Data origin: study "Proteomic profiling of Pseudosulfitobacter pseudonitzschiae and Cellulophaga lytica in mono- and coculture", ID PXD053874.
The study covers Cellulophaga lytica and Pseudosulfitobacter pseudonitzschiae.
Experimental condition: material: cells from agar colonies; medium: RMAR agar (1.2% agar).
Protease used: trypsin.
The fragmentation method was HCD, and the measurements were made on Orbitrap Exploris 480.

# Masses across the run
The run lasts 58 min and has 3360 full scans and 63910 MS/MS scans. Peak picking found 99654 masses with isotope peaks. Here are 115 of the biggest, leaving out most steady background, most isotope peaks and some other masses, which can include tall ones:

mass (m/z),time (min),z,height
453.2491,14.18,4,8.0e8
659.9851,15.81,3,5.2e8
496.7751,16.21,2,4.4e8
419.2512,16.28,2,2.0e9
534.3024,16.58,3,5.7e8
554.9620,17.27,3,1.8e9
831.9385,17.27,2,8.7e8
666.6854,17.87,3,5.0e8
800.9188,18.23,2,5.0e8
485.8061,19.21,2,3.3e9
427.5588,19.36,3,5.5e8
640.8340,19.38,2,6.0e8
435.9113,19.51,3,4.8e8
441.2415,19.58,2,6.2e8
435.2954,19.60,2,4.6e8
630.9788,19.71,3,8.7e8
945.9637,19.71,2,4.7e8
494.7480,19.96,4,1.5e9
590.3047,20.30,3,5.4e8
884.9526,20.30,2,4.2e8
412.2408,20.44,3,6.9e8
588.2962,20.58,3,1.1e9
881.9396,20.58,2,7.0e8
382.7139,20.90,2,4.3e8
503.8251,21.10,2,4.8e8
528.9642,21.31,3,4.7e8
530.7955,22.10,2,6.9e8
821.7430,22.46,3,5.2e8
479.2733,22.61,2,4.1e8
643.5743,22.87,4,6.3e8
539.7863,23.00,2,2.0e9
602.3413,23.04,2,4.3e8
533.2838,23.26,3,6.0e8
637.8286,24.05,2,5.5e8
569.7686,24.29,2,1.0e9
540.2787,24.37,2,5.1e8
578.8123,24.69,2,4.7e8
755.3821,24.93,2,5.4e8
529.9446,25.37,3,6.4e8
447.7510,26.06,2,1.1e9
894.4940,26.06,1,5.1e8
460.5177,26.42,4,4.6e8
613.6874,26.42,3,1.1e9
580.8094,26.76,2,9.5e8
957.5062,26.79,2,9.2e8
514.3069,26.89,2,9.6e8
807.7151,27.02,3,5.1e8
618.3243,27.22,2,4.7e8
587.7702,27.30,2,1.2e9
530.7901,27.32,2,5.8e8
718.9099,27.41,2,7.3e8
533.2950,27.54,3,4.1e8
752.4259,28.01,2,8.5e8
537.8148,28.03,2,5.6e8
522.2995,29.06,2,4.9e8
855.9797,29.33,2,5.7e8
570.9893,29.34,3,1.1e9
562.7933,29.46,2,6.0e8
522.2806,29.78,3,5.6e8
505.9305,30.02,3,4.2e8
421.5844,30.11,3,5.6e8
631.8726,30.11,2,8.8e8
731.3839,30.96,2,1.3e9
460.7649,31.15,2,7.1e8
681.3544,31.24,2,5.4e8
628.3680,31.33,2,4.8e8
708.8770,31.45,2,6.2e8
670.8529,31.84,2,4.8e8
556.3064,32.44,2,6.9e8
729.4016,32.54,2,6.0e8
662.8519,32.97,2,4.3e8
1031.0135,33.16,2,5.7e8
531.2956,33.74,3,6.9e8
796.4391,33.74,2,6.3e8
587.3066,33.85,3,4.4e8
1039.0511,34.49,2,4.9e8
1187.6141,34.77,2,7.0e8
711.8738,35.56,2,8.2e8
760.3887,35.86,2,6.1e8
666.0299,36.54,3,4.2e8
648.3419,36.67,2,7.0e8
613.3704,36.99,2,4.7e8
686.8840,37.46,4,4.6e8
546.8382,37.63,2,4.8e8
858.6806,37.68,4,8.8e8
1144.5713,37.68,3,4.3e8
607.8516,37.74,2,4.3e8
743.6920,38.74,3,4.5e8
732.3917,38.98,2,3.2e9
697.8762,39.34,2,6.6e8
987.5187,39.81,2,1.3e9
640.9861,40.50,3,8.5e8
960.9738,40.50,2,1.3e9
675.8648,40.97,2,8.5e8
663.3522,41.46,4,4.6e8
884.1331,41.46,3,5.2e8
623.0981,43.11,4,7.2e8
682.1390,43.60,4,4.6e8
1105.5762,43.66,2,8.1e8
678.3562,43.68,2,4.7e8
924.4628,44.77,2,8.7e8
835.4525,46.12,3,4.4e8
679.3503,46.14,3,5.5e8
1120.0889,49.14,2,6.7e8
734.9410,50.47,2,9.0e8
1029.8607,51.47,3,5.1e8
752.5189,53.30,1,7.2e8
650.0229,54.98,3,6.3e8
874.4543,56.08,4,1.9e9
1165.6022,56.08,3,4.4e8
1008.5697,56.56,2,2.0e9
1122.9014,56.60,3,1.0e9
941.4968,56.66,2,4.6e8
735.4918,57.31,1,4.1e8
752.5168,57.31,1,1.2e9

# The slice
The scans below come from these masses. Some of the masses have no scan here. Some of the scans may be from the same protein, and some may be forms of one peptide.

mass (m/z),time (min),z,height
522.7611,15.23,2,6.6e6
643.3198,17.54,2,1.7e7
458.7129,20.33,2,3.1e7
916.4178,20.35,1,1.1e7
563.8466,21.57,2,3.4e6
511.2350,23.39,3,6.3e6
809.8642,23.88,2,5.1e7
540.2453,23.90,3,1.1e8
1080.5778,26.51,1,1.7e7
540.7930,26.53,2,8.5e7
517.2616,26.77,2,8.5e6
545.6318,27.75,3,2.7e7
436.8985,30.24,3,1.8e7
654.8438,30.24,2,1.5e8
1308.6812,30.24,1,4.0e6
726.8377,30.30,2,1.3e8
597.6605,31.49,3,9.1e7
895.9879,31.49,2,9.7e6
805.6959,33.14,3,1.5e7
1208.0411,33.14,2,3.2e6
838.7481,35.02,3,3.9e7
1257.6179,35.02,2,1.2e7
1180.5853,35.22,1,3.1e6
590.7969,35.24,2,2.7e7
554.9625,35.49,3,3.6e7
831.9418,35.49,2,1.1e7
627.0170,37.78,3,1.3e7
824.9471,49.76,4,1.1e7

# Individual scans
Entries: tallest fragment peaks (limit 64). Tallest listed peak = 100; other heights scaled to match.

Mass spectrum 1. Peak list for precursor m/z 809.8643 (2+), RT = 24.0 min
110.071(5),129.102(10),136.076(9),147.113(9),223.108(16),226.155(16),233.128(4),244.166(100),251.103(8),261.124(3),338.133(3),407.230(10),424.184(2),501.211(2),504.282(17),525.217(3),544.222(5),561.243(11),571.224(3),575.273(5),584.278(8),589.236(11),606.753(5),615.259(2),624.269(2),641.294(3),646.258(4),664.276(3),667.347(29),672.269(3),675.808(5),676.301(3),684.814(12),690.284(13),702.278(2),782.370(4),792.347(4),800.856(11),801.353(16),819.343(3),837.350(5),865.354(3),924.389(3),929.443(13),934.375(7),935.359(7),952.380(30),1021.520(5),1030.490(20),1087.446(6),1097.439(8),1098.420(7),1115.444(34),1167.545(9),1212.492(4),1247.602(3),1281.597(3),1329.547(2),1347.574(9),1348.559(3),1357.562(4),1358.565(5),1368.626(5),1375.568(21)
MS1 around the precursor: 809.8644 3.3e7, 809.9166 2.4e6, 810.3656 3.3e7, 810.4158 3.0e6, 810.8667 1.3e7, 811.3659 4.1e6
Peak identities: {"110.071": "immonium H", "129.102": "y(1)-H2O", "136.076": "immonium Y", "147.113": "y(1)", "223.108": "a(2)", "226.155": "y(2)-H2O", "233.128": "int. YP-CO", "244.166": "y(2)", "251.103": "b(2)", "261.124": "int. YP", "338.133": "b(3)", "407.230": "y(3)", "424.184": "int. YPY", "501.211": "int. HTFD", "504.282": "y(4)", "561.243": "a(5)", "571.224": "b(5)-H2O", "575.273": "y(9)-H2O 2+", "584.278": "y(9) 2+", "589.236": "b(5)", "606.753": "b(10) 2+", "641.294": "y(10) 2+", "667.347": "y(5)", "672.269": "b(6)-H2O", "675.808": "y(11)-H2O 2+", "676.301": "y(11)-NH3 2+", "684.814": "y(11) 2+", "690.284": "b(6)", "782.370": "y(6)", "800.856": "p-H2O 2+", "801.353": "p-NH3 2+", "819.343": "b(7)-H2O", "837.350": "b(7)", "924.389": "a(8)", "929.443": "y(7)", "934.375": "b(8)-H2O", "935.359": "b(8)-NH3", "952.380": "b(8)", "1030.490": "y(8)", "1087.446": "a(9)", "1097.439": "b(9)-H2O", "1098.420": "b(9)-NH3", "1115.444": "b(9)", "1167.545": "y(9)", "1212.492": "b(10)", "1281.597": "y(10)", "1347.574": "a(11)", "1357.562": "b(11)-H2O", "1358.565": "b(11)-H2O isotope", "1368.626": "y(11)", "1375.568": "b(11)"}
Possible peptides:
* SYSNHTFDYPYPK: secure
Source protein: Putative aminopeptidase (Celly_0601, F0RAP3)

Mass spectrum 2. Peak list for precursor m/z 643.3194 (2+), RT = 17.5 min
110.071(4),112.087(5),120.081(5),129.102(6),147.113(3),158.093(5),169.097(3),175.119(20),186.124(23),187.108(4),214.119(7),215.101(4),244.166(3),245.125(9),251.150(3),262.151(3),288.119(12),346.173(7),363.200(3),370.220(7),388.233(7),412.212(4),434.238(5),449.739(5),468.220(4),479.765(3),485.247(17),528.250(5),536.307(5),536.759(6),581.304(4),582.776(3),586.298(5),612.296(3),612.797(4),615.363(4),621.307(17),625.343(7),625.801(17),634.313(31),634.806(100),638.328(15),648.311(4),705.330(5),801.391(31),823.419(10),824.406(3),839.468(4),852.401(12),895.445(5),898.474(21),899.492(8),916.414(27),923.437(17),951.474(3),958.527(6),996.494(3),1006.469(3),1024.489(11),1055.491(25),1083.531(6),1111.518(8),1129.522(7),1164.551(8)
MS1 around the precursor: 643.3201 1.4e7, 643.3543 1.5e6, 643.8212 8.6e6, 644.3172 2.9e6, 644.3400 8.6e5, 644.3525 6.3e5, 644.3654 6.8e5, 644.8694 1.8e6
Peak identities: {"112.087": "immonium R-NH3", "120.081": "immonium F", "158.093": "y(1)-NH3", "175.119": "y(1)", "186.124": "a(2)", "214.119": "b(2)", "245.125": "y(2)-NH3", "262.151": "y(2)", "346.173": "y(3)-NH3", "363.200": "y(3)", "370.220": "b(3)", "434.238": "y(4)", "468.220": "b(4)-NH3", "485.247": "b(4)", "528.250": "y(9)-NH3 2+", "536.759": "y(9) 2+", "581.304": "y(5)", "586.298": "y(10) 2+", "634.313": "p-H2O 2+", "634.806": "p-NH3 2+", "638.328": "y(6)", "648.311": "b(5)", "705.330": "b(6)", "801.391": "y(7)", "824.406": "a(7)", "852.401": "b(7)", "895.445": "a(8)", "916.414": "y(8)", "923.437": "b(8)", "996.494": "a(9)", "1006.469": "b(9)-H2O", "1024.489": "b(9)", "1055.491": "y(9)-NH3", "1111.518": "b(10)"}
Possible peptides:
* NVRDYGFATSR: secure
Source protein: Putative aminopeptidase (Celly_0601, F0RAP3)

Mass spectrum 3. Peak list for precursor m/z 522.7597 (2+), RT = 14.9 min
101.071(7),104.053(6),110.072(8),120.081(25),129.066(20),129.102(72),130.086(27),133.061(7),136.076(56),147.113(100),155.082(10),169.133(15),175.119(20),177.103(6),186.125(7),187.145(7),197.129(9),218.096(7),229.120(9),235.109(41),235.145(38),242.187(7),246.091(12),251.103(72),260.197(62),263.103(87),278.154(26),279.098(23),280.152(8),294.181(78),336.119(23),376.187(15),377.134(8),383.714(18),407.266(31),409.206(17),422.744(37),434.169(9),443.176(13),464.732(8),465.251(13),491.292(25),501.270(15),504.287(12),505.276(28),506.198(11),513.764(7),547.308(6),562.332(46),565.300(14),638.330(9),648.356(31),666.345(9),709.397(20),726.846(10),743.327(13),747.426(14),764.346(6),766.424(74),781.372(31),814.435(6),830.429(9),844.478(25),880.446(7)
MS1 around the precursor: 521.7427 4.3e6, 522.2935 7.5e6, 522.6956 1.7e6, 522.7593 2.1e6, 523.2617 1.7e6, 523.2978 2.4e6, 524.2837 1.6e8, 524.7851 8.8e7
Peak identities: {"120.081": "immonium F", "129.102": "y(1)-H2O", "130.086": "y(1)-NH3", "136.076": "immonium Y", "147.113": "y(1)", "251.103": "a(2)", "279.098": "b(2)", "336.119": "b(3)", "383.714": "y(7) 2+", "465.251": "y(8) 2+", "491.292": "y(4)", "562.332": "y(5)", "709.397": "y(6)", "766.424": "y(7)"}
Possible peptides:
* DYGFATSRK: secure
Source protein: Putative aminopeptidase (Celly_0601, F0RAP3)
Likely interfering peptide: GAAPVTADTIK, 2+, precursor 522.29. Ions: b(2) 129.066, y(2) 260.197, y(5) 547.308, y(6) 648.356, y(7) 747.426, y(8) 844.478

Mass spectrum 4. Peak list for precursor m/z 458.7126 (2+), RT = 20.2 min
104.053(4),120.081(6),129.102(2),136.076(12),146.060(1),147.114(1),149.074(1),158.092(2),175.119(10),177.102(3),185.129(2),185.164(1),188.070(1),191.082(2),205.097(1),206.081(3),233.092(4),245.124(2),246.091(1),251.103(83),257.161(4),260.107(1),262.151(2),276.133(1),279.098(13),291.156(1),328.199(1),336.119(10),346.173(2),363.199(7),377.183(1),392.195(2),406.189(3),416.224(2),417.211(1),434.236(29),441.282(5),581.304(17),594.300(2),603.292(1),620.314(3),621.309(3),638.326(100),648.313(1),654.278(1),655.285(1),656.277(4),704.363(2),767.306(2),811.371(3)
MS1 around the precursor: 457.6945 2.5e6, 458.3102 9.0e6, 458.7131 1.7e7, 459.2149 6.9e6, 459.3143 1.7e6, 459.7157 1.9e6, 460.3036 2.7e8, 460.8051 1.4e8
Relative to scan 3, this peptide measures about 128.09 Da lighter. The peaks in common include scan 3's b(2) and b(3). Shifted by that mass: scan 3's y(4) to 363.199 (y(3) here), y(5) to 434.236 (y(4) here), y(6) to 581.304 (y(5) here), y(7) to 638.326 (y(6) here).
Peak identities: {"120.081": "immonium F", "136.076": "immonium Y", "158.092": "y(1)-NH3", "175.119": "y(1)", "177.102": "int. GF-CO", "205.097": "int. GF", "245.124": "y(2)-NH3", "251.103": "a(2)", "262.151": "y(2)", "276.133": "int. GFA", "279.098": "b(2)", "291.156": "y(5) 2+", "336.119": "b(3)", "346.173": "y(3)-NH3", "363.199": "y(3)", "377.183": "int. GFAT", "392.195": "y(7)-H2O 2+", "416.224": "y(4)-H2O", "417.211": "y(4)-NH3", "434.236": "y(4)", "581.304": "y(5)", "620.314": "y(6)-H2O", "638.326": "y(6)"}
Possible peptides:
* DYGFATSR: secure
Source protein: Putative aminopeptidase (Celly_0601, F0RAP3)

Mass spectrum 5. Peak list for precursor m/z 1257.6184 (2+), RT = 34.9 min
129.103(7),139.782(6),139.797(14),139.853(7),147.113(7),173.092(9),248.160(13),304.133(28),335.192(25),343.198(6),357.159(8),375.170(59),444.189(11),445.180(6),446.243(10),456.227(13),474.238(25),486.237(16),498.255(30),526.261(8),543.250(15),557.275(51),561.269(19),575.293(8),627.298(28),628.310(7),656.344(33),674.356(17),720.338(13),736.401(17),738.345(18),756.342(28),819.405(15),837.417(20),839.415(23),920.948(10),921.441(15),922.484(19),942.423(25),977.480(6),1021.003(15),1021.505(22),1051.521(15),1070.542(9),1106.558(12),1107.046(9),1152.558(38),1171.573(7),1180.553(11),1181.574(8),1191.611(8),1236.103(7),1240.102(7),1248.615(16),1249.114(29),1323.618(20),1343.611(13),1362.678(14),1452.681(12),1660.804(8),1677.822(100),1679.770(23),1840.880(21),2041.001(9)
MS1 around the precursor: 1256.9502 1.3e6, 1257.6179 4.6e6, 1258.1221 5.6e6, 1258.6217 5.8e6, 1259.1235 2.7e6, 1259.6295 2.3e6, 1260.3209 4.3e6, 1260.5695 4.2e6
Peak identities: {"129.103": "y(1)-H2O", "147.113": "y(1)", "173.092": "b(2)", "248.160": "y(2)", "304.133": "b(3)", "335.192": "y(3)", "357.159": "b(4)-H2O", "375.170": "b(4)", "446.243": "a(5)", "456.227": "b(5)-H2O", "474.238": "b(5)", "498.255": "y(4)", "526.261": "int. PKEGN", "561.269": "b(6)", "627.298": "y(5)", "656.344": "b(7)-H2O", "674.356": "b(7)", "756.342": "y(6)", "819.405": "b(8)-H2O", "837.417": "b(8)", "839.415": "y(14) 2+", "920.948": "y(15) 2+", "942.423": "y(7)", "977.480": "y(16) 2+", "1021.003": "y(17) 2+", "1021.505": "y(17) 2+ isotope", "1070.542": "y(18) 2+", "1152.558": "y(9)", "1171.573": "y(20) 2+", "1191.611": "b(11)", "1248.615": "b(12)", "1249.114": "p-NH3 2+", "1323.618": "y(11)", "1362.678": "b(13)", "1452.681": "y(12)", "1660.804": "y(14)-NH3", "1677.822": "y(14)", "1840.880": "y(15)", "2041.001": "y(17)"}
Possible peptides:
* TAMAVSLYPKEGNPLWEEYSTK: secure
Source protein: Putative aminopeptidase (Celly_0601, F0RAP3)

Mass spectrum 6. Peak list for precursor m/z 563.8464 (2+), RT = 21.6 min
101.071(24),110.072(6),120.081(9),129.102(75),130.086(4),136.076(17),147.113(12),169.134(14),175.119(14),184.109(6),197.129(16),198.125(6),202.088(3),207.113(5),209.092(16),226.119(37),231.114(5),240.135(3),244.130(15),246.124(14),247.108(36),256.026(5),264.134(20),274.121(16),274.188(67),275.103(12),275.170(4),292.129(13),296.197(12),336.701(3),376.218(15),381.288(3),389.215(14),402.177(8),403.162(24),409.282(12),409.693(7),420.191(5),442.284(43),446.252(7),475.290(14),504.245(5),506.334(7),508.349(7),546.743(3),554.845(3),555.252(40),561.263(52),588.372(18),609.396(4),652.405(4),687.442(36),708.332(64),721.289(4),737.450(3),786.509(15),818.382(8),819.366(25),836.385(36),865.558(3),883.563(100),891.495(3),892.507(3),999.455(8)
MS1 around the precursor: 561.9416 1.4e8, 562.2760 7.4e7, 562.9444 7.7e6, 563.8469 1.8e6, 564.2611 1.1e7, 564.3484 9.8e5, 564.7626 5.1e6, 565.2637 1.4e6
Peak identities: {"101.071": "immonium Q", "129.102": "y(1)-H2O", "130.086": "y(1)-NH3", "147.113": "y(1)", "226.119": "b(2)-H2O", "244.130": "b(2)", "275.170": "y(2)", "296.197": "int. PVV", "376.218": "y(3)", "409.282": "int. PVVI", "442.284": "y(8) 2+", "475.290": "y(4)", "506.334": "y(9) 2+", "508.349": "int. PVVIV", "554.845": "p-H2O 2+", "588.372": "y(5)", "609.396": "int. PVVIVT", "652.405": "b(6)", "687.442": "y(6)", "786.509": "y(7)", "865.558": "y(8)-H2O", "883.563": "y(8)"}
Possible peptides:
* DKPVVIVTQK: secure
Source protein: Putative aminopeptidase (Celly_0601, F0RAP3)

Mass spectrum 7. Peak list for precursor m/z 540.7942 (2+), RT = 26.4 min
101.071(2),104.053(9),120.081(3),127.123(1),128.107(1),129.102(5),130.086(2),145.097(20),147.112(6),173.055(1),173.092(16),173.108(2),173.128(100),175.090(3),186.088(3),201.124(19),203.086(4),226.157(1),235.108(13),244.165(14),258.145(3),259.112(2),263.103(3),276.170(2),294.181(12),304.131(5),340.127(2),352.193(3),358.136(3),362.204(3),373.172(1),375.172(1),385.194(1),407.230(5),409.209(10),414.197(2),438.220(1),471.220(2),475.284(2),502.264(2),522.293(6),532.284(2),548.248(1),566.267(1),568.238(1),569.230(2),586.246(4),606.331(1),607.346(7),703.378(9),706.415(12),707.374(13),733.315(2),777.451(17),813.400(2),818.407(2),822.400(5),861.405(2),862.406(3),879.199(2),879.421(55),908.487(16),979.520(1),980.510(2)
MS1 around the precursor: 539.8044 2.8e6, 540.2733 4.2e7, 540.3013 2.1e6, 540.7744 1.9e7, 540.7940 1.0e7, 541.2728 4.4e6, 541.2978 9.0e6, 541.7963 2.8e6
Relative to scan 5, the neutral mass is about 1433.65 Da lighter. Recurring here: scan 5's b(2), b(3), b(4) and y(1). Shifted by that mass: scan 5's y(15) to 407.230 (y(3) here), y(17) to 607.346 (y(5) here).
Peak identities: {"104.053": "immonium M", "129.102": "y(1)-H2O", "130.086": "y(1)-NH3", "145.097": "a(2)", "147.112": "y(1)", "173.092": "b(2)", "226.157": "y(2)-H2O", "244.165": "y(2)", "304.131": "b(3)", "375.172": "b(4)", "407.230": "y(3)", "532.284": "p-NH3 2+", "607.346": "y(5)", "706.415": "y(6)", "777.451": "y(7)", "908.487": "y(8)", "979.520": "y(9)"}
Possible peptides:
* TAMAVSLYPK: secure
Source protein: Putative aminopeptidase (Celly_0601, F0RAP3)
Likely interfering peptide: SLGDGQIDFK, 2+, precursor 540.27. Ions: b(2) 201.124, b(3) 258.145, y(2) 294.181, b(4) 373.172, y(3) 409.209, y(4) 522.293, y(6) 707.374, y(7) 822.400, y(8) 879.421

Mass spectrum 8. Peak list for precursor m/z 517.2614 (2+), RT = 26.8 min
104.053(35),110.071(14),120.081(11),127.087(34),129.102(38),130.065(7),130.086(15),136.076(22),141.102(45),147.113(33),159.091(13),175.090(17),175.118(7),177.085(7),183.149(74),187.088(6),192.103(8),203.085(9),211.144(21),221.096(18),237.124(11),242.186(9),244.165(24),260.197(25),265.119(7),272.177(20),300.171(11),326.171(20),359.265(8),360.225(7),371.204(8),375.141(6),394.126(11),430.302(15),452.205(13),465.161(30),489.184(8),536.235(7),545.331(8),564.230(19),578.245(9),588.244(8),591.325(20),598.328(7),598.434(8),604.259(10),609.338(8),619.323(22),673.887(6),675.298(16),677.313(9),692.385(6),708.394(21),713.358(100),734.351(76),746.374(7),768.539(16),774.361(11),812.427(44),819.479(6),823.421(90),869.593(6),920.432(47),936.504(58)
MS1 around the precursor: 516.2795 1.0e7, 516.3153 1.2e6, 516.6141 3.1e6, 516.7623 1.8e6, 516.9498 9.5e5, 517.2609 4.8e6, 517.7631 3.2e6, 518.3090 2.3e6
Peak identities: {"104.053": "immonium M", "129.102": "y(1)-H2O", "130.086": "y(1)-NH3", "147.113": "y(1)", "159.091": "immonium W", "272.177": "a(2)", "300.171": "b(2)", "360.225": "y(3)", "452.205": "y(7)-NH3 2+", "619.323": "y(5)", "734.351": "y(6)", "920.432": "y(7)"}
Possible peptides:
* IWDMQNVK: secure
Source protein: Putative aminopeptidase (Celly_0601, F0RAP3)

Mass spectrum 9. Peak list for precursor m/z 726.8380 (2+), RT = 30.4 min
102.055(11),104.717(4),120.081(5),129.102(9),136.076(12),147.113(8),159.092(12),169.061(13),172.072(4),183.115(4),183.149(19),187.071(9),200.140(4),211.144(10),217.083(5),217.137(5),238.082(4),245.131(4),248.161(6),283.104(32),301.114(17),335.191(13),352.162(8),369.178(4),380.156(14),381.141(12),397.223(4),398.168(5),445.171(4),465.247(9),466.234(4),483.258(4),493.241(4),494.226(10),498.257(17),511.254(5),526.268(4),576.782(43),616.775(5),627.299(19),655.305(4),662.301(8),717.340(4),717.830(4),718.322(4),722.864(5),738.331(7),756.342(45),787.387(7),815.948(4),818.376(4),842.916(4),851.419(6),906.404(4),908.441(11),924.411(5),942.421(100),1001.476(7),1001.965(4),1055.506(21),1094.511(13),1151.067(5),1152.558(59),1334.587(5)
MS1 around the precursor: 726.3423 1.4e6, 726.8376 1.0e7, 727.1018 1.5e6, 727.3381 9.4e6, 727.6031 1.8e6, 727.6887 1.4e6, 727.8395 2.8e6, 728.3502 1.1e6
Against scan 5, the neutral mass is about 1061.56 Da lighter. Shared peaks include scan 5's y(1), y(2), y(3), y(4), y(5), y(6), y(7) and y(9). Moved by the same mass: scan 5's b(13) to 301.114 (b(3) here).
Peak identities: {"102.055": "a(1)", "129.102": "y(1)-H2O", "136.076": "immonium Y", "147.113": "y(1)", "159.092": "immonium W", "169.061": "b(2)-H2O", "172.072": "int. GN", "183.149": "int. PL-CO", "187.071": "b(2)", "211.144": "int. PL", "248.161": "y(2)", "283.104": "b(3)-H2O", "301.114": "b(3)", "335.191": "y(3)", "380.156": "b(4)-H2O", "381.141": "b(4)-NH3", "397.223": "int. PLW", "398.168": "b(4)", "445.171": "int. WEE", "483.258": "a(5)", "493.241": "b(5)-H2O", "494.226": "b(5)-NH3", "498.257": "y(4)", "511.254": "b(5)", "526.268": "int. PLWE", "576.782": "y(9) 2+", "627.299": "y(5)", "655.305": "int. PLWEE", "717.830": "p-H2O 2+", "718.322": "p-NH3 2+", "738.331": "y(6)-H2O", "756.342": "y(6)", "818.376": "int. PLWEEY", "924.411": "y(7)-H2O", "942.421": "y(7)", "1055.506": "y(8)", "1152.558": "y(9)"}
Possible peptides:
* EGNPLWEEYSTK: secure
Source protein: Putative aminopeptidase (Celly_0601, F0RAP3)

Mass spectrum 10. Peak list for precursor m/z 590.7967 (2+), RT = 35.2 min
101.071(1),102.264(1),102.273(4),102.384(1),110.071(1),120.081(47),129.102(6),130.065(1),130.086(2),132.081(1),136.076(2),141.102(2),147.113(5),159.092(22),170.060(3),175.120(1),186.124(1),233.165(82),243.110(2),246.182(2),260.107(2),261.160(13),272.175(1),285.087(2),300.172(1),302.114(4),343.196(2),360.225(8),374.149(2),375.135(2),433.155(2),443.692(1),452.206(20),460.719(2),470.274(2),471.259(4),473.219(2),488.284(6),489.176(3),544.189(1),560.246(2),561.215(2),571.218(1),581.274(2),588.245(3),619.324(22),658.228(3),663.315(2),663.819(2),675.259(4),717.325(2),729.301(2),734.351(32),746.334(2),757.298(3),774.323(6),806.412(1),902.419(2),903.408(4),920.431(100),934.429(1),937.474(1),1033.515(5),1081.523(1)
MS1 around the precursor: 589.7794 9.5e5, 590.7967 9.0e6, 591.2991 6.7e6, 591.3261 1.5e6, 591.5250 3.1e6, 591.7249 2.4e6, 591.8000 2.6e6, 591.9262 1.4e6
Against scan 8, this peptide measures about 147.07 Da heavier. Shared peaks include that scan's y(1), y(3), y(5), y(6) and y(7).
Peak identities: {"101.071": "immonium Q", "120.081": "immonium F", "129.102": "y(1)-H2O", "130.086": "y(1)-NH3", "147.113": "y(1)", "159.092": "immonium W", "233.165": "a(2)", "243.110": "int. QN", "246.182": "y(2)", "260.107": "int. MQ", "261.160": "b(2)", "272.175": "int. IW-CO", "300.172": "int. IW", "302.114": "int. WD", "343.196": "y(3)-NH3", "360.225": "y(3)", "374.149": "int. MQN", "375.135": "int. DMQ", "433.155": "int. WDM", "452.206": "y(7)-NH3 2+", "460.719": "y(7) 2+", "470.274": "y(4)-H2O", "471.259": "y(4)-NH3", "473.219": "int. MQNV", "488.284": "y(4)", "489.176": "int. DMQN", "561.215": "int. WDMQ", "619.324": "y(5)", "717.325": "y(6)-NH3", "734.351": "y(6)", "902.419": "y(7)-H2O", "903.408": "y(7)-NH3", "920.431": "y(7)", "1033.515": "y(8)"}
Possible peptides:
* FIWDMQNVK: secure
Source protein: Putative aminopeptidase (Celly_0601, F0RAP3)

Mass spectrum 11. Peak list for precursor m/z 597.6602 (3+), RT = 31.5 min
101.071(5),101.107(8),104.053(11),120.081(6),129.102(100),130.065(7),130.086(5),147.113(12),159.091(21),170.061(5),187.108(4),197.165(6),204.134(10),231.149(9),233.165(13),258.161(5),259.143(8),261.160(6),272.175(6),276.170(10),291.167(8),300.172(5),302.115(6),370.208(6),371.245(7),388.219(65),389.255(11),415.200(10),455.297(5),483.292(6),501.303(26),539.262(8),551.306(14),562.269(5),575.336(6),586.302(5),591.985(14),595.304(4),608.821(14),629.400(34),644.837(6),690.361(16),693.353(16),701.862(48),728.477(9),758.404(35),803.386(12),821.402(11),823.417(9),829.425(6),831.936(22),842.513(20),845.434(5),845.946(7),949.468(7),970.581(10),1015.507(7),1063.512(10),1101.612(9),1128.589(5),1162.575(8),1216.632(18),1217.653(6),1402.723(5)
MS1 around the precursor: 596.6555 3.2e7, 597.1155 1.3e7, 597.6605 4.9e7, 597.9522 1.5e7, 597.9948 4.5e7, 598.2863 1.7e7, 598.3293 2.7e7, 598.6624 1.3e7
Peak identities: {"101.071": "immonium Q", "101.107": "a(1)", "104.053": "immonium M", "120.081": "immonium F", "129.102": "y(1)-H2O", "130.086": "y(1)-NH3", "147.113": "y(1)", "159.091": "immonium W", "187.108": "y(2)-NH3", "204.134": "y(2)", "233.165": "int. FI-CO", "258.161": "b(2)-H2O", "259.143": "b(2)-NH3", "261.160": "int. FI", "272.175": "int. IW-CO", "276.170": "b(2)", "291.167": "y(3)", "300.172": "int. IW", "302.115": "int. WD", "370.208": "y(4)-H2O", "371.245": "b(3)-H2O", "388.219": "y(4)", "389.255": "b(3)", "415.200": "int. IWD", "455.297": "int. NVKL", "483.292": "y(5)-H2O", "501.303": "y(5)", "551.306": "y(10) 2+", "562.269": "int. FIWD", "575.336": "b(4)", "591.985": "p-NH3 3+", "608.821": "y(11) 2+", "629.400": "y(6)", "690.361": "b(5)", "693.353": "y(12)-NH3 2+", "701.862": "y(12) 2+", "728.477": "y(7)", "758.404": "y(13) 2+", "803.386": "b(6)-H2O", "821.402": "b(6)", "823.417": "y(14)-NH3 2+", "831.936": "y(14) 2+", "842.513": "y(8)", "949.468": "b(7)", "970.581": "y(9)", "1063.512": "b(8)", "1101.612": "y(10)", "1162.575": "b(9)", "1216.632": "y(11)", "1402.723": "y(12)"}
Possible peptides:
* KFIWDMQNVKLPSGK: secure
Source protein: Putative aminopeptidase (Celly_0601, F0RAP3)

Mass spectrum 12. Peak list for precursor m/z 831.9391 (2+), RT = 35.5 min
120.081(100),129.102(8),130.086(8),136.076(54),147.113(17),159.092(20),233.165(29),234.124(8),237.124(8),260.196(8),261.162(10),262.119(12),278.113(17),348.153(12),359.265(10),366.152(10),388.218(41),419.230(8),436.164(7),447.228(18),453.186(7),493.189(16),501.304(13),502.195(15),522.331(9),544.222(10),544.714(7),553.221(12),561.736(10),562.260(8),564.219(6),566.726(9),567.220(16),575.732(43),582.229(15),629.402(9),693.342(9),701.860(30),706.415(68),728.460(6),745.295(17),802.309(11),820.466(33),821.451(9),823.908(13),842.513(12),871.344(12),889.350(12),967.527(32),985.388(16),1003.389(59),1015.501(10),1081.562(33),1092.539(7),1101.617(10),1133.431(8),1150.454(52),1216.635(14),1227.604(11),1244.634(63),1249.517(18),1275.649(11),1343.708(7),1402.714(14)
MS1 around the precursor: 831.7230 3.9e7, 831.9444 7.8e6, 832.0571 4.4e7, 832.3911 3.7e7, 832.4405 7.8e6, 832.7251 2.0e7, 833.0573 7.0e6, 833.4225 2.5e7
Relative to scan 11, the neutral mass is about 128.10 Da lighter. The peaks in common include scan 11's y(5), y(6), y(7), y(8), y(10), y(11), y(12) and y(12) 2+. Moved by the same mass: that scan's b(3) to 261.162 (b(2) here), b(5) to 562.260 (b(4) here).
Peak identities: {"120.081": "immonium F", "129.102": "y(1)-H2O", "130.086": "y(1)-NH3", "147.113": "y(1)", "159.092": "immonium W", "233.165": "a(2)", "261.162": "b(2)", "388.218": "y(4)", "501.304": "y(5)", "562.260": "b(4)", "629.402": "y(6)", "693.342": "y(12)-NH3 2+", "701.860": "y(12) 2+", "728.460": "y(7)", "842.513": "y(8)", "1101.617": "y(10)", "1216.635": "y(11)", "1275.649": "b(10)", "1402.714": "y(12)"}
Possible peptides:
* FIWDMQNVKLPSGK: secure
Source protein: Putative aminopeptidase (Celly_0601, F0RAP3)

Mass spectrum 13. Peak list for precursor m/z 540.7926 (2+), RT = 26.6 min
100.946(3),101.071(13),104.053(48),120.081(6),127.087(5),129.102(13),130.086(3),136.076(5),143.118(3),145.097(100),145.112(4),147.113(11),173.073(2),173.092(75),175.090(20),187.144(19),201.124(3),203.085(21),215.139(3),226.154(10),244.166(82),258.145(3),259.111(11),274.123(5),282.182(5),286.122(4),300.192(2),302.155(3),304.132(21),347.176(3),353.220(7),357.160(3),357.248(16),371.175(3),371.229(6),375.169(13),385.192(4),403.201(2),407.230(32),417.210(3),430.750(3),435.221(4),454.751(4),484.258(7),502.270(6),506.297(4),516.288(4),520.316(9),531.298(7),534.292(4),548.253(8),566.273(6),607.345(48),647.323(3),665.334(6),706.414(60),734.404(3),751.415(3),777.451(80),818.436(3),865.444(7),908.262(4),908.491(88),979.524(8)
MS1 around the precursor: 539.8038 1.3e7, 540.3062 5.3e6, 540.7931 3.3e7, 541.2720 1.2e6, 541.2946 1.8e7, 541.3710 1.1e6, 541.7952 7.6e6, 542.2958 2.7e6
The same precursor as scan 7 and at about the same time. Recurring here: scan 7's y(1), y(2), y(3), y(5), y(6), y(7), y(8) and y(9).
Peak identities: {"104.053": "immonium M", "129.102": "y(1)-H2O", "130.086": "y(1)-NH3", "136.076": "immonium Y", "145.097": "a(2)", "147.113": "y(1)", "173.092": "b(2)", "175.090": "int. AM-CO", "201.124": "int. SL", "203.085": "int. AM", "226.154": "y(2)-H2O", "244.166": "y(2)", "258.145": "int. AVS", "274.123": "int. AMA", "282.182": "int. VSL-H2O", "286.122": "b(3)-H2O", "300.192": "int. VSL", "302.155": "int. MAV", "304.132": "b(3)", "347.176": "a(4)", "357.160": "b(4)-H2O", "371.229": "int. AVSL", "375.169": "b(4)", "407.230": "y(3)", "454.751": "y(8) 2+", "520.316": "y(4)", "607.345": "y(5)", "706.414": "y(6)", "777.451": "y(7)", "908.491": "y(8)", "979.524": "y(9)"}
Possible peptides:
* TAMAVSLYPK: secure
Source protein: Putative aminopeptidase (Celly_0601, F0RAP3)

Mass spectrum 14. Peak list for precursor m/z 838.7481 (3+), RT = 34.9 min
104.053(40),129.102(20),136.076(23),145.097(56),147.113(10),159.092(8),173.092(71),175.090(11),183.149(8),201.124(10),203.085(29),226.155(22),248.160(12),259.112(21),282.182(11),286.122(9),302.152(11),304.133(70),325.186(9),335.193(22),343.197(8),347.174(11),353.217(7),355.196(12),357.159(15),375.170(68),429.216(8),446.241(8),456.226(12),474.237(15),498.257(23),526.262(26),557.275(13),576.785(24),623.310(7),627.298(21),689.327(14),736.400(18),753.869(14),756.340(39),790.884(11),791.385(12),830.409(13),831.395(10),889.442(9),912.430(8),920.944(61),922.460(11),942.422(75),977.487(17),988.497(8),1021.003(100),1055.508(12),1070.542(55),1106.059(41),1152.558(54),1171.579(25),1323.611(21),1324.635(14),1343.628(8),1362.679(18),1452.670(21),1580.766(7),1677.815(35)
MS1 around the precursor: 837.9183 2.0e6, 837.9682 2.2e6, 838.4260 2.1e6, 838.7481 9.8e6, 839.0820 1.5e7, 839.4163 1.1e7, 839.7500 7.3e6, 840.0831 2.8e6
Same neutral mass as scan 5, at another charge and at about the same time. The peaks in common include scan 5's y(11), y(12), y(14), y(15) 2+, y(16) 2+, y(17) 2+, y(18) 2+ and y(20) 2+.
Peak identities: {"104.053": "immonium M", "129.102": "y(1)-H2O", "136.076": "immonium Y", "145.097": "a(2)", "147.113": "y(1)", "159.092": "y(3)-H2O 2+", "173.092": "b(2)", "175.090": "int. AM-CO", "201.124": "int. SL", "203.085": "int. AM", "226.155": "int. PK", "248.160": "y(2)", "286.122": "b(3)-H2O", "302.152": "int. MAV", "304.133": "b(3)", "325.186": "int. NPL", "335.193": "y(3)", "347.174": "a(4)", "355.196": "int. PKE", "357.159": "b(4)-H2O", "375.170": "b(4)", "429.216": "int. LWE", "446.241": "a(5)", "456.226": "b(5)-H2O", "474.237": "b(5)", "498.257": "y(4)", "526.262": "int. PKEGN", "576.785": "y(9) 2+", "627.298": "y(5)", "756.340": "y(6)", "790.884": "y(13) 2+", "791.385": "y(13) 2+ isotope", "830.409": "y(14)-H2O 2+", "912.430": "y(15)-NH3 2+", "920.944": "y(15) 2+", "942.422": "y(7)", "977.487": "y(16) 2+", "1021.003": "y(17) 2+", "1055.508": "y(8)", "1070.542": "y(18) 2+", "1106.059": "y(19) 2+", "1152.558": "y(9)", "1171.579": "y(20) 2+", "1323.611": "y(11)", "1362.679": "b(13)", "1452.670": "y(12)", "1580.766": "y(13)", "1677.815": "y(14)"}
Possible peptides:
* TAMAVSLYPKEGNPLWEEYSTK: secure
Source protein: Putative aminopeptidase (Celly_0601, F0RAP3)

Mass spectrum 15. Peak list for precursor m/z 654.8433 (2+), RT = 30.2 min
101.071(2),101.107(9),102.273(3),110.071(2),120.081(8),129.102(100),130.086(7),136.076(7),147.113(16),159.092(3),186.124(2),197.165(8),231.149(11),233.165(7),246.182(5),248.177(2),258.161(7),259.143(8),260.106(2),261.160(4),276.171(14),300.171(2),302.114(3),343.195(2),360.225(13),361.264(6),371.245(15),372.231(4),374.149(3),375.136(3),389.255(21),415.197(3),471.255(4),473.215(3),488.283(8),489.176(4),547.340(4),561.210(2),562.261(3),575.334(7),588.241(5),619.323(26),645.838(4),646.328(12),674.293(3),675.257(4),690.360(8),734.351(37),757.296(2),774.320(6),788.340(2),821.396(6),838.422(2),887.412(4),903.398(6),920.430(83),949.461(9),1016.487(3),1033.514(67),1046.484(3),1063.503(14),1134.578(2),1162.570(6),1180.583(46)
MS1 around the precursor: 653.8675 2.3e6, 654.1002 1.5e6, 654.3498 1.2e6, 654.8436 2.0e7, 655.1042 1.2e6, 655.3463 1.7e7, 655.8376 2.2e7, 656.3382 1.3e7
Relative to scan 10, this peptide measures about 128.09 Da heavier. The peaks in common include that scan's y(1), y(2), y(3), y(4), y(5), y(6), y(7) and y(8). Moved by the same mass: scan 10's b(2) to 389.255 (b(3) here).
Peak identities: {"101.071": "immonium Q", "101.107": "a(1)", "120.081": "immonium F", "129.102": "y(1)-H2O", "130.086": "y(1)-NH3", "147.113": "y(1)", "159.092": "immonium W", "233.165": "int. FI-CO", "246.182": "y(2)", "248.177": "a(2)", "258.161": "b(2)-H2O", "259.143": "b(2)-NH3", "260.106": "int. MQ", "261.160": "int. FI", "276.171": "b(2)", "300.171": "int. IW", "302.114": "int. WD", "343.195": "y(3)-NH3", "360.225": "y(3)", "361.264": "a(3)", "371.245": "b(3)-H2O", "372.231": "b(3)-NH3", "374.149": "int. MQN", "375.136": "int. DMQ", "389.255": "b(3)", "415.197": "int. IWD", "471.255": "y(4)-NH3", "473.215": "int. MQNV", "488.283": "y(4)", "489.176": "int. DMQN", "547.340": "a(4)", "561.210": "int. WDMQ", "575.334": "b(4)", "619.323": "y(5)", "645.838": "p-H2O 2+", "646.328": "p-NH3 2+", "690.360": "b(5)", "734.351": "y(6)", "821.396": "b(6)", "903.398": "y(7)-NH3", "920.430": "y(7)", "949.461": "b(7)", "1016.487": "y(8)-NH3", "1033.514": "y(8)", "1046.484": "b(8)-NH3", "1063.503": "b(8)", "1134.578": "a(9)", "1162.570": "b(9)", "1180.583": "y(9)"}
Possible peptides:
* KFIWDMQNVK: secure
Source protein: Putative aminopeptidase (Celly_0601, F0RAP3)

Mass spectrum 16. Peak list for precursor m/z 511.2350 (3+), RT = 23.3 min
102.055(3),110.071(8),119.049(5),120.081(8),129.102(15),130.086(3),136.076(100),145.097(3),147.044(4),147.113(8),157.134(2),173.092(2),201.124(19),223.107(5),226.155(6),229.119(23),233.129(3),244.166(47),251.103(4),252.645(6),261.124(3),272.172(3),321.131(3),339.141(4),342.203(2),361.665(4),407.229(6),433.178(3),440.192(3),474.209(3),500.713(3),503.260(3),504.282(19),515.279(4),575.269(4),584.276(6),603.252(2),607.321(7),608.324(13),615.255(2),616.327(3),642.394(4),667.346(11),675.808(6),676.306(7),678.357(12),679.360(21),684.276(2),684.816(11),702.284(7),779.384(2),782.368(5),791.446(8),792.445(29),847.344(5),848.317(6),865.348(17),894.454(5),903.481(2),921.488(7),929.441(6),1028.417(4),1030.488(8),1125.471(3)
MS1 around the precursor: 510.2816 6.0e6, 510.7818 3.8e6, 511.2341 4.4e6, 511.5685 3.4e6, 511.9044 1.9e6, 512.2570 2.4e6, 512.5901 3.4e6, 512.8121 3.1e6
Relative to scan 1, this peptide measures about 87.03 Da lighter. Recurring here: that scan's y(3), y(4), y(5), y(6), y(7), y(8), y(9) 2+ and y(11) 2+. Shifted by that mass: scan 1's b(3) to 251.103 (b(2) here), b(6) to 603.252 (b(5) here), b(8) to 865.348 (b(7) here), b(9) to 1028.417 (b(8) here), b(10) to 1125.471 (b(9) here).
Peak identities: {"110.071": "immonium H", "120.081": "immonium F", "129.102": "y(1)-H2O", "130.086": "y(1)-NH3", "136.076": "immonium Y", "147.113": "y(1)", "223.107": "a(2)", "226.155": "y(2)-H2O", "233.129": "int. YP-CO", "244.166": "y(2)", "251.103": "b(2)", "252.645": "y(4) 2+", "261.124": "int. YP", "321.131": "int. SNH-H2O", "339.141": "int. SNH", "407.229": "y(3)", "433.178": "b(7) 2+", "440.192": "int. SNHT", "504.282": "y(4)", "575.269": "y(9)-H2O 2+", "584.276": "y(9) 2+", "603.252": "b(5)", "667.346": "y(5)", "675.808": "y(11)-H2O 2+", "676.306": "y(11)-NH3 2+", "684.816": "y(11) 2+", "782.368": "y(6)", "847.344": "b(7)-H2O", "848.317": "b(7)-NH3", "865.348": "b(7)", "929.441": "y(7)", "1028.417": "b(8)", "1030.488": "y(8)", "1125.471": "b(9)"}
Possible peptides:
* YSNHTFDYPYPK: secure
Source protein: Putative aminopeptidase (Celly_0601, F0RAP3)

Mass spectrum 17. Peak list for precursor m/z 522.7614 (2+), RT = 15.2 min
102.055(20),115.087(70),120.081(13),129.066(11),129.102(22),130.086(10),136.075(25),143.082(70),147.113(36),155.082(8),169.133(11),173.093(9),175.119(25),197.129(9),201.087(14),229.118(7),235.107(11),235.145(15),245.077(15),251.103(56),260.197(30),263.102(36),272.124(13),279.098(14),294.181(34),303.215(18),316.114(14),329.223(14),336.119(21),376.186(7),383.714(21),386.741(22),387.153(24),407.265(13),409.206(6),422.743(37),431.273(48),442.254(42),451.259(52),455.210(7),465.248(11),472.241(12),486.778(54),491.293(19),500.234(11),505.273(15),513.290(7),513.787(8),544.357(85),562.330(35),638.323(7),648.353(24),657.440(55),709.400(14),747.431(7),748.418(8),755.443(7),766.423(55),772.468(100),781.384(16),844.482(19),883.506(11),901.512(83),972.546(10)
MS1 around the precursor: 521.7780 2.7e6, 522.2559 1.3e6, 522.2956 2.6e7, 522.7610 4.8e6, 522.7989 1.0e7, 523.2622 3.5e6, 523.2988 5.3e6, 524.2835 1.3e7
Same precursor as scan 3 and at about the same time. Shared peaks include scan 3's b(3), y(1), y(4), y(5), y(6), y(7), y(7) 2+ and y(8) 2+.
Peak identities: {"120.081": "immonium F", "129.102": "y(1)-H2O", "130.086": "y(1)-NH3", "136.075": "immonium Y", "147.113": "y(1)", "251.103": "a(2)", "279.098": "b(2)", "303.215": "y(2)", "336.119": "b(3)", "383.714": "y(7) 2+", "465.248": "y(8) 2+", "491.293": "y(4)", "562.330": "y(5)", "709.400": "y(6)", "748.418": "y(7)-H2O", "766.423": "y(7)"}
Possible peptides:
* DYGFATSRK: secure
Source protein: Putative aminopeptidase (Celly_0601, F0RAP3)
Likely interfering peptide: AAEDLLQKR, 2+, precursor 522.30. Ions: b(2) 143.082, y(1) 175.119, b(3) 272.124, b(4) 387.153, y(3) 431.273, b(5) 500.234, y(4) 544.357, y(5) 657.440, y(6) 772.468, y(7) 901.512, y(8) 972.546

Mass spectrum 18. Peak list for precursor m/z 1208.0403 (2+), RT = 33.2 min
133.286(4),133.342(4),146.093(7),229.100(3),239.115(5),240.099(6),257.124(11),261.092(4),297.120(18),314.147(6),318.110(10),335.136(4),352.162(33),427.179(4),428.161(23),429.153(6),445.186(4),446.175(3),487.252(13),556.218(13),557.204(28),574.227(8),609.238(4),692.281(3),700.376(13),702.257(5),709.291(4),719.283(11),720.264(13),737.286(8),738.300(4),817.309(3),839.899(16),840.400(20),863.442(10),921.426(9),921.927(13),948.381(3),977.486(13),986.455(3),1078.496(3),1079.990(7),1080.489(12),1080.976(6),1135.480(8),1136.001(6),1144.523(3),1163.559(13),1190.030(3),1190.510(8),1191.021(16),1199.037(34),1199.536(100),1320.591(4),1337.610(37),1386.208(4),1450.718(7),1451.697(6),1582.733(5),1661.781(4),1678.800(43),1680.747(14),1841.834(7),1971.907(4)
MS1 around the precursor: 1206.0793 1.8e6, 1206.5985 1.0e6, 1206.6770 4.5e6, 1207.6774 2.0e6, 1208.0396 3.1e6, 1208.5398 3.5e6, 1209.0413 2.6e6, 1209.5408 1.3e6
Peak identities: {"229.100": "int. PM", "239.115": "b(2)-H2O", "240.099": "b(2)-NH3", "257.124": "b(2)", "261.092": "int. ME", "297.120": "b(3)-NH3", "314.147": "b(3)", "318.110": "int. GME", "335.136": "int. NYG", "427.179": "b(4)-H2O", "428.161": "b(4)-NH3", "445.186": "b(4)", "446.175": "int. QGME", "487.252": "y(4)", "556.218": "b(5)-H2O", "557.204": "b(5)-NH3", "574.227": "b(5)", "700.376": "y(6)", "719.283": "b(6)-H2O", "720.264": "b(6)-NH3", "737.286": "b(6)", "817.309": "b(7)-NH3", "839.899": "y(13) 2+", "840.400": "y(13) 2+ isotope", "863.442": "y(7)", "921.426": "y(14) 2+", "921.927": "y(14) 2+ isotope", "977.486": "y(8)", "1079.990": "y(17) 2+", "1080.489": "y(17) 2+ isotope", "1135.480": "y(18)-NH3 2+", "1163.559": "y(9)", "1199.037": "p-H2O 2+", "1199.536": "p-NH3 2+", "1320.591": "y(10)-NH3", "1337.610": "y(10)", "1450.718": "y(11)", "1661.781": "y(13)-NH3", "1678.800": "y(13)", "1841.834": "y(14)"}
Possible peptides:
* QQGMEYPMIC[+71.0371]WNYGRPNEK: probable
Source protein: Putative aminopeptidase (Celly_0601, F0RAP3)

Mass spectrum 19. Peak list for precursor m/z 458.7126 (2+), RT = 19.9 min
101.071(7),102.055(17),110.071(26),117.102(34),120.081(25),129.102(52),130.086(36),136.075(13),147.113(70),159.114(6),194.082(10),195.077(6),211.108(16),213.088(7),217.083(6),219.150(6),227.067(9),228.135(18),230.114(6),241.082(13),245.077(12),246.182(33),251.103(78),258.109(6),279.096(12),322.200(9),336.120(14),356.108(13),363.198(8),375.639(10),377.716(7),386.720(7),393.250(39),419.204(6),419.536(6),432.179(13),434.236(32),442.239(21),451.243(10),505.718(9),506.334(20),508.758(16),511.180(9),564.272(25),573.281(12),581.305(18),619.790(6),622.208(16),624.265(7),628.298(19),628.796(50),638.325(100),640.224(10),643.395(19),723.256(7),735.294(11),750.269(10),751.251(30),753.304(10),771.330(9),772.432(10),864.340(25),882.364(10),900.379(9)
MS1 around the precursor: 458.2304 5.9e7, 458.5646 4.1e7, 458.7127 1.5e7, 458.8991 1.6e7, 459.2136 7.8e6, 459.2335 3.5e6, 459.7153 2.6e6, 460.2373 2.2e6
Same precursor as scan 4 and at about the same time. Recurring here: scan 4's b(2), b(3), y(3), y(4), y(5) and y(6).
Peak identities: {"120.081": "immonium F", "136.075": "immonium Y", "251.103": "a(2)", "279.096": "b(2)", "336.120": "b(3)", "363.198": "y(3)", "434.236": "y(4)", "564.272": "y(5)-NH3", "581.305": "y(5)", "638.325": "y(6)"}
Possible peptides:
* DYGFATSR: secure
Source protein: Putative aminopeptidase (Celly_0601, F0RAP3)

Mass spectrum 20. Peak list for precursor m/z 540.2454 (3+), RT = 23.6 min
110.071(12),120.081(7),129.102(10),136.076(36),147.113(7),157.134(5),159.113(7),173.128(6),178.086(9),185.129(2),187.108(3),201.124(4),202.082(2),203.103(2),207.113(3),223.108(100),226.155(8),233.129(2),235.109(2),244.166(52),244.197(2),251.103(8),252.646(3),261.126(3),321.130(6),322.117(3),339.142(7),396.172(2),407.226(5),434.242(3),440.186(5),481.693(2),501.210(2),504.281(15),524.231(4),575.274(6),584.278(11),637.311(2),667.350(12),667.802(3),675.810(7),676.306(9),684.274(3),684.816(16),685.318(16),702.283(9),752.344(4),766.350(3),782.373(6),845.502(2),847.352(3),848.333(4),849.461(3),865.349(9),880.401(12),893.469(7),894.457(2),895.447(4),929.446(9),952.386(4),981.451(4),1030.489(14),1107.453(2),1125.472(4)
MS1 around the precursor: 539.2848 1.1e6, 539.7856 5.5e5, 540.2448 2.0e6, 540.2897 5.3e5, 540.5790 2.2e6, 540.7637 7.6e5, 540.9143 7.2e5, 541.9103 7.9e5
The same neutral mass as scan 1, in a different charge state and at about the same time. The peaks in common include that scan's y(3), y(4), y(5), y(6), y(7), y(8), y(9) 2+ and y(11) 2+.
Peak identities: {"110.071": "immonium H", "120.081": "immonium F", "129.102": "y(1)-H2O", "136.076": "immonium Y", "147.113": "y(1)", "202.082": "int. SN", "223.108": "a(2)", "226.155": "y(2)-H2O", "233.129": "int. YP-CO", "244.166": "y(2)", "251.103": "b(2)", "252.646": "y(4) 2+", "261.126": "int. YP", "321.130": "int. SNH-H2O", "339.142": "int. SNH", "407.226": "y(3)", "440.186": "int. SNHT", "501.210": "int. HTFD", "504.281": "y(4)", "575.274": "y(9)-H2O 2+", "584.278": "y(9) 2+", "667.350": "y(5)", "675.810": "y(11)-H2O 2+", "676.306": "y(11)-NH3 2+", "684.816": "y(11) 2+", "685.318": "y(11) 2+ isotope", "766.350": "y(12) 2+", "782.373": "y(6)", "929.446": "y(7)", "952.386": "b(8)", "1030.489": "y(8)"}
Possible peptides:
* SYSNHTFDYPYPK: secure
Source protein: Putative aminopeptidase (Celly_0601, F0RAP3)
Likely interfering peptide: VTGADIMMSR, 2+, precursor 540.76. Ions: b(2) 201.124, y(4) 524.231, y(6) 752.344, y(8) 880.401, y(9) 981.451

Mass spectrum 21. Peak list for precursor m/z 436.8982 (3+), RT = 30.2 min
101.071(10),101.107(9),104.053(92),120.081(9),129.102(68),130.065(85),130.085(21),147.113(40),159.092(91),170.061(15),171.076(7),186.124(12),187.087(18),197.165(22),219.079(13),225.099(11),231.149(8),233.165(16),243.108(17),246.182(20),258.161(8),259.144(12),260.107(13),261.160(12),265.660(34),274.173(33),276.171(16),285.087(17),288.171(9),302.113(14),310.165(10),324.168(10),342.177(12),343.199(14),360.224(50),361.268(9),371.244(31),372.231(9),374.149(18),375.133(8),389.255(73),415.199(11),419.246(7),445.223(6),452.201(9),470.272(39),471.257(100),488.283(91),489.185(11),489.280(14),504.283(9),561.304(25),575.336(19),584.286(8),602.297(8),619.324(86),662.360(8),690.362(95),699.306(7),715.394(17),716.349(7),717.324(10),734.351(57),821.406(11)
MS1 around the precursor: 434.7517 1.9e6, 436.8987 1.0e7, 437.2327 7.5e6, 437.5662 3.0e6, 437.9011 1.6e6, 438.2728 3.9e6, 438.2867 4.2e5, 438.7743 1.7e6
The same neutral mass as scan 15, at another charge and at about the same time. The peaks in common include scan 15's b(5), b(6), y(1), y(2), y(3), y(4), y(5) and y(6).
Peak identities: {"101.071": "immonium Q", "101.107": "a(1)", "104.053": "immonium M", "120.081": "immonium F", "129.102": "y(1)-H2O", "130.085": "y(1)-NH3", "147.113": "y(1)", "159.092": "immonium W", "186.124": "b(3)-H2O 2+", "233.165": "int. FI-CO", "243.108": "int. QN", "246.182": "y(2)", "258.161": "b(2)-H2O", "259.144": "b(2)-NH3", "260.107": "int. MQ", "261.160": "int. FI", "276.171": "b(2)", "288.171": "b(4) 2+", "302.113": "int. WD", "310.165": "y(5) 2+", "342.177": "int. QNV", "343.199": "y(3)-NH3", "360.224": "y(3)", "371.244": "b(3)-H2O", "372.231": "b(3)-NH3", "374.149": "int. MQN", "375.133": "int. DMQ", "389.255": "b(3)", "415.199": "int. IWD", "452.201": "y(7)-NH3 2+", "470.272": "y(4)-H2O", "471.257": "y(4)-NH3", "488.283": "y(4)", "575.336": "b(4)", "602.297": "y(5)-NH3", "619.324": "y(5)", "690.362": "b(5)", "717.324": "y(6)-NH3", "734.351": "y(6)", "821.406": "b(6)"}
Possible peptides:
* KFIWDMQNVK: secure
Source protein: Putative aminopeptidase (Celly_0601, F0RAP3)

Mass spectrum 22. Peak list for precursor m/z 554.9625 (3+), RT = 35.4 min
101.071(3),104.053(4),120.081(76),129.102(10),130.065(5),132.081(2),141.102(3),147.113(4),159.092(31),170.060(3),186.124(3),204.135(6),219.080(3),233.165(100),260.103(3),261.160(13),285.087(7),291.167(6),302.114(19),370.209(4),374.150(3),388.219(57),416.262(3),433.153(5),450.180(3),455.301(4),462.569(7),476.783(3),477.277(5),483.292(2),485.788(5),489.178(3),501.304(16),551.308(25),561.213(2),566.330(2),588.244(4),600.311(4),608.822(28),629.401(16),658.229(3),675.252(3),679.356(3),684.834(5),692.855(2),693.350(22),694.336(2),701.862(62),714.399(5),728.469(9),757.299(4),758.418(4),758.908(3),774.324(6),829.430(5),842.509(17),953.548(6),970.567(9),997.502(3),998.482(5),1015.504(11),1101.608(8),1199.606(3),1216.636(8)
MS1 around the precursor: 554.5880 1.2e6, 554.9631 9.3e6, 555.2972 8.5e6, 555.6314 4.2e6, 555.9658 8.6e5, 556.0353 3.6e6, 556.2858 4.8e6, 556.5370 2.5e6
The same neutral mass as scan 12, at another charge and at about the same time. Shared peaks include scan 12's y(4), y(5), y(6), y(7), y(8), y(10), y(11) and y(12) 2+.
Peak identities: {"101.071": "immonium Q", "104.053": "immonium M", "120.081": "immonium F", "129.102": "y(1)-H2O", "147.113": "y(1)", "159.092": "immonium W", "186.124": "y(2)-H2O", "204.135": "y(2)", "233.165": "a(2)", "261.160": "b(2)", "291.167": "y(3)", "302.114": "int. WD", "370.209": "y(4)-H2O", "374.150": "int. MQN", "388.219": "y(4)", "433.153": "int. WDM", "455.301": "int. NVKL", "476.783": "y(9)-H2O 2+", "477.277": "y(9)-NH3 2+", "483.292": "y(5)-H2O", "485.788": "y(9) 2+", "489.178": "int. DMQN", "501.304": "y(5)", "551.308": "y(10) 2+", "561.213": "int. WDMQ", "600.311": "y(11)-NH3 2+", "608.822": "y(11) 2+", "629.401": "y(6)", "692.855": "y(12)-H2O 2+", "693.350": "y(12)-NH3 2+", "701.862": "y(12) 2+", "728.469": "y(7)", "842.509": "y(8)", "953.548": "y(9)-NH3", "970.567": "y(9)", "1101.608": "y(10)", "1199.606": "y(11)-NH3", "1216.636": "y(11)"}
Possible peptides:
* FIWDMQNVKLPSGK: secure
Source protein: Putative aminopeptidase (Celly_0601, F0RAP3)

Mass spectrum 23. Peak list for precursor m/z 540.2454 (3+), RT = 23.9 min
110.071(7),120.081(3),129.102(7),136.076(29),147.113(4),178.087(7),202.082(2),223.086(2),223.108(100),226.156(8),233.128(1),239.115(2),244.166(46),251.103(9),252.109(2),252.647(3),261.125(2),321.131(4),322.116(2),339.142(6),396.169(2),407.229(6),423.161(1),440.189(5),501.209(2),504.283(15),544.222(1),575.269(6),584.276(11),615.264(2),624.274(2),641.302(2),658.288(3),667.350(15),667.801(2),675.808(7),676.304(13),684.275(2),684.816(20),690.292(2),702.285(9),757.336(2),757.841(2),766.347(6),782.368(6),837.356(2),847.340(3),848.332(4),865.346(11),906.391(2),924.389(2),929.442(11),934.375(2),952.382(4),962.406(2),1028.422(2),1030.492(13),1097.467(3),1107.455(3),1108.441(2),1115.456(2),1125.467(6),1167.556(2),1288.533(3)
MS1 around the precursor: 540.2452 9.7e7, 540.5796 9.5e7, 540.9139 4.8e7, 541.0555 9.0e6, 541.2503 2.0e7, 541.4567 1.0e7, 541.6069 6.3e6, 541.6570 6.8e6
Same precursor as scan 20 and at about the same time. Shared peaks include that scan's y(4) 2+, y(5), y(6), y(7), y(8), y(9) 2+, y(11) 2+ and y(12) 2+.
Peak identities: {"110.071": "immonium H", "120.081": "immonium F", "129.102": "y(1)-H2O", "136.076": "immonium Y", "147.113": "y(1)", "202.082": "int. SN", "223.108": "a(2)", "226.156": "y(2)-H2O", "233.128": "int. YP-CO", "239.115": "int. HT", "244.166": "y(2)", "251.103": "b(2)", "252.109": "int. NH", "252.647": "y(4) 2+", "261.125": "int. YP", "321.131": "int. SNH-H2O", "339.142": "int. SNH", "407.229": "y(3)", "440.189": "int. SNHT", "501.209": "int. HTFD", "504.283": "y(4)", "575.269": "y(9)-H2O 2+", "584.276": "y(9) 2+", "641.302": "y(10) 2+", "667.350": "y(5)", "675.808": "y(11)-H2O 2+", "676.304": "y(11)-NH3 2+", "684.816": "y(11) 2+", "690.292": "b(6)", "757.336": "y(12)-H2O 2+", "757.841": "y(12)-NH3 2+", "766.347": "y(12) 2+", "782.368": "y(6)", "837.356": "b(7)", "924.389": "a(8)", "929.442": "y(7)", "934.375": "b(8)-H2O", "952.382": "b(8)", "1030.492": "y(8)", "1115.456": "b(9)", "1167.556": "y(9)"}
Possible peptides:
* SYSNHTFDYPYPK: secure
Source protein: Putative aminopeptidase (Celly_0601, F0RAP3)

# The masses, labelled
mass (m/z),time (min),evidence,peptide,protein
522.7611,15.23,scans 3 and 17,DYGFATSRK,Putative aminopeptidase (F0RAP3)
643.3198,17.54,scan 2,NVRDYGFATSR,Putative aminopeptidase (F0RAP3)
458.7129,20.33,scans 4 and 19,DYGFATSR,Putative aminopeptidase (F0RAP3)
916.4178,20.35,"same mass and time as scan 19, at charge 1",DYGFATSR,Putative aminopeptidase (F0RAP3)
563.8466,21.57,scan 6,DKPVVIVTQK,Putative aminopeptidase (F0RAP3)
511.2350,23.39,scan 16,YSNHTFDYPYPK,Putative aminopeptidase (F0RAP3)
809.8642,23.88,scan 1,SYSNHTFDYPYPK,Putative aminopeptidase (F0RAP3)
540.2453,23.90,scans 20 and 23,SYSNHTFDYPYPK,Putative aminopeptidase (F0RAP3)
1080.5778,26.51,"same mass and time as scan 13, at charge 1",TAMAVSLYPK,Putative aminopeptidase (F0RAP3)
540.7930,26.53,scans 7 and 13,TAMAVSLYPK,Putative aminopeptidase (F0RAP3)
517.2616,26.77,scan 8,IWDMQNVK,Putative aminopeptidase (F0RAP3)
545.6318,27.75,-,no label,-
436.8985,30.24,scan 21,KFIWDMQNVK,Putative aminopeptidase (F0RAP3)
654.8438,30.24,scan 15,KFIWDMQNVK,Putative aminopeptidase (F0RAP3)
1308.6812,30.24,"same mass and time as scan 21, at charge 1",KFIWDMQNVK,Putative aminopeptidase (F0RAP3)
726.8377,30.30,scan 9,EGNPLWEEYSTK,Putative aminopeptidase (F0RAP3)
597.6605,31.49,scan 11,KFIWDMQNVKLPSGK,Putative aminopeptidase (F0RAP3)
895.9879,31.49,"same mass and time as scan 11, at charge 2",KFIWDMQNVKLPSGK,Putative aminopeptidase (F0RAP3)
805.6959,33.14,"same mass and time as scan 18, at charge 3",QQGMEYPMIC[+71.0371]WNYGRPNEK,Putative aminopeptidase (F0RAP3)
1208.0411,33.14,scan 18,QQGMEYPMIC[+71.0371]WNYGRPNEK,Putative aminopeptidase (F0RAP3)
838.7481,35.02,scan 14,TAMAVSLYPKEGNPLWEEYSTK,Putative aminopeptidase (F0RAP3)
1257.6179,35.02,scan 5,TAMAVSLYPKEGNPLWEEYSTK,Putative aminopeptidase (F0RAP3)
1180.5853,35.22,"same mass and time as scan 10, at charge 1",FIWDMQNVK,Putative aminopeptidase (F0RAP3)
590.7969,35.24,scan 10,FIWDMQNVK,Putative aminopeptidase (F0RAP3)
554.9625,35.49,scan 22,FIWDMQNVKLPSGK,Putative aminopeptidase (F0RAP3)
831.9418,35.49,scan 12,FIWDMQNVKLPSGK,Putative aminopeptidase (F0RAP3)
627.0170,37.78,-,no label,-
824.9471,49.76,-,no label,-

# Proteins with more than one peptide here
- Scans 1, 2, 3, 4, 5, 6, 7, 8, 9, 10, 11, 12, 13, 14, 15, 16, 17, 18, 19, 20, 21, 22 and 23: 15 peptides of Putative aminopeptidase (Celly_0601, F0RAP3). These scans cover residues 293-302, 324-371, 379-391 and 399-417 of its 769 residues.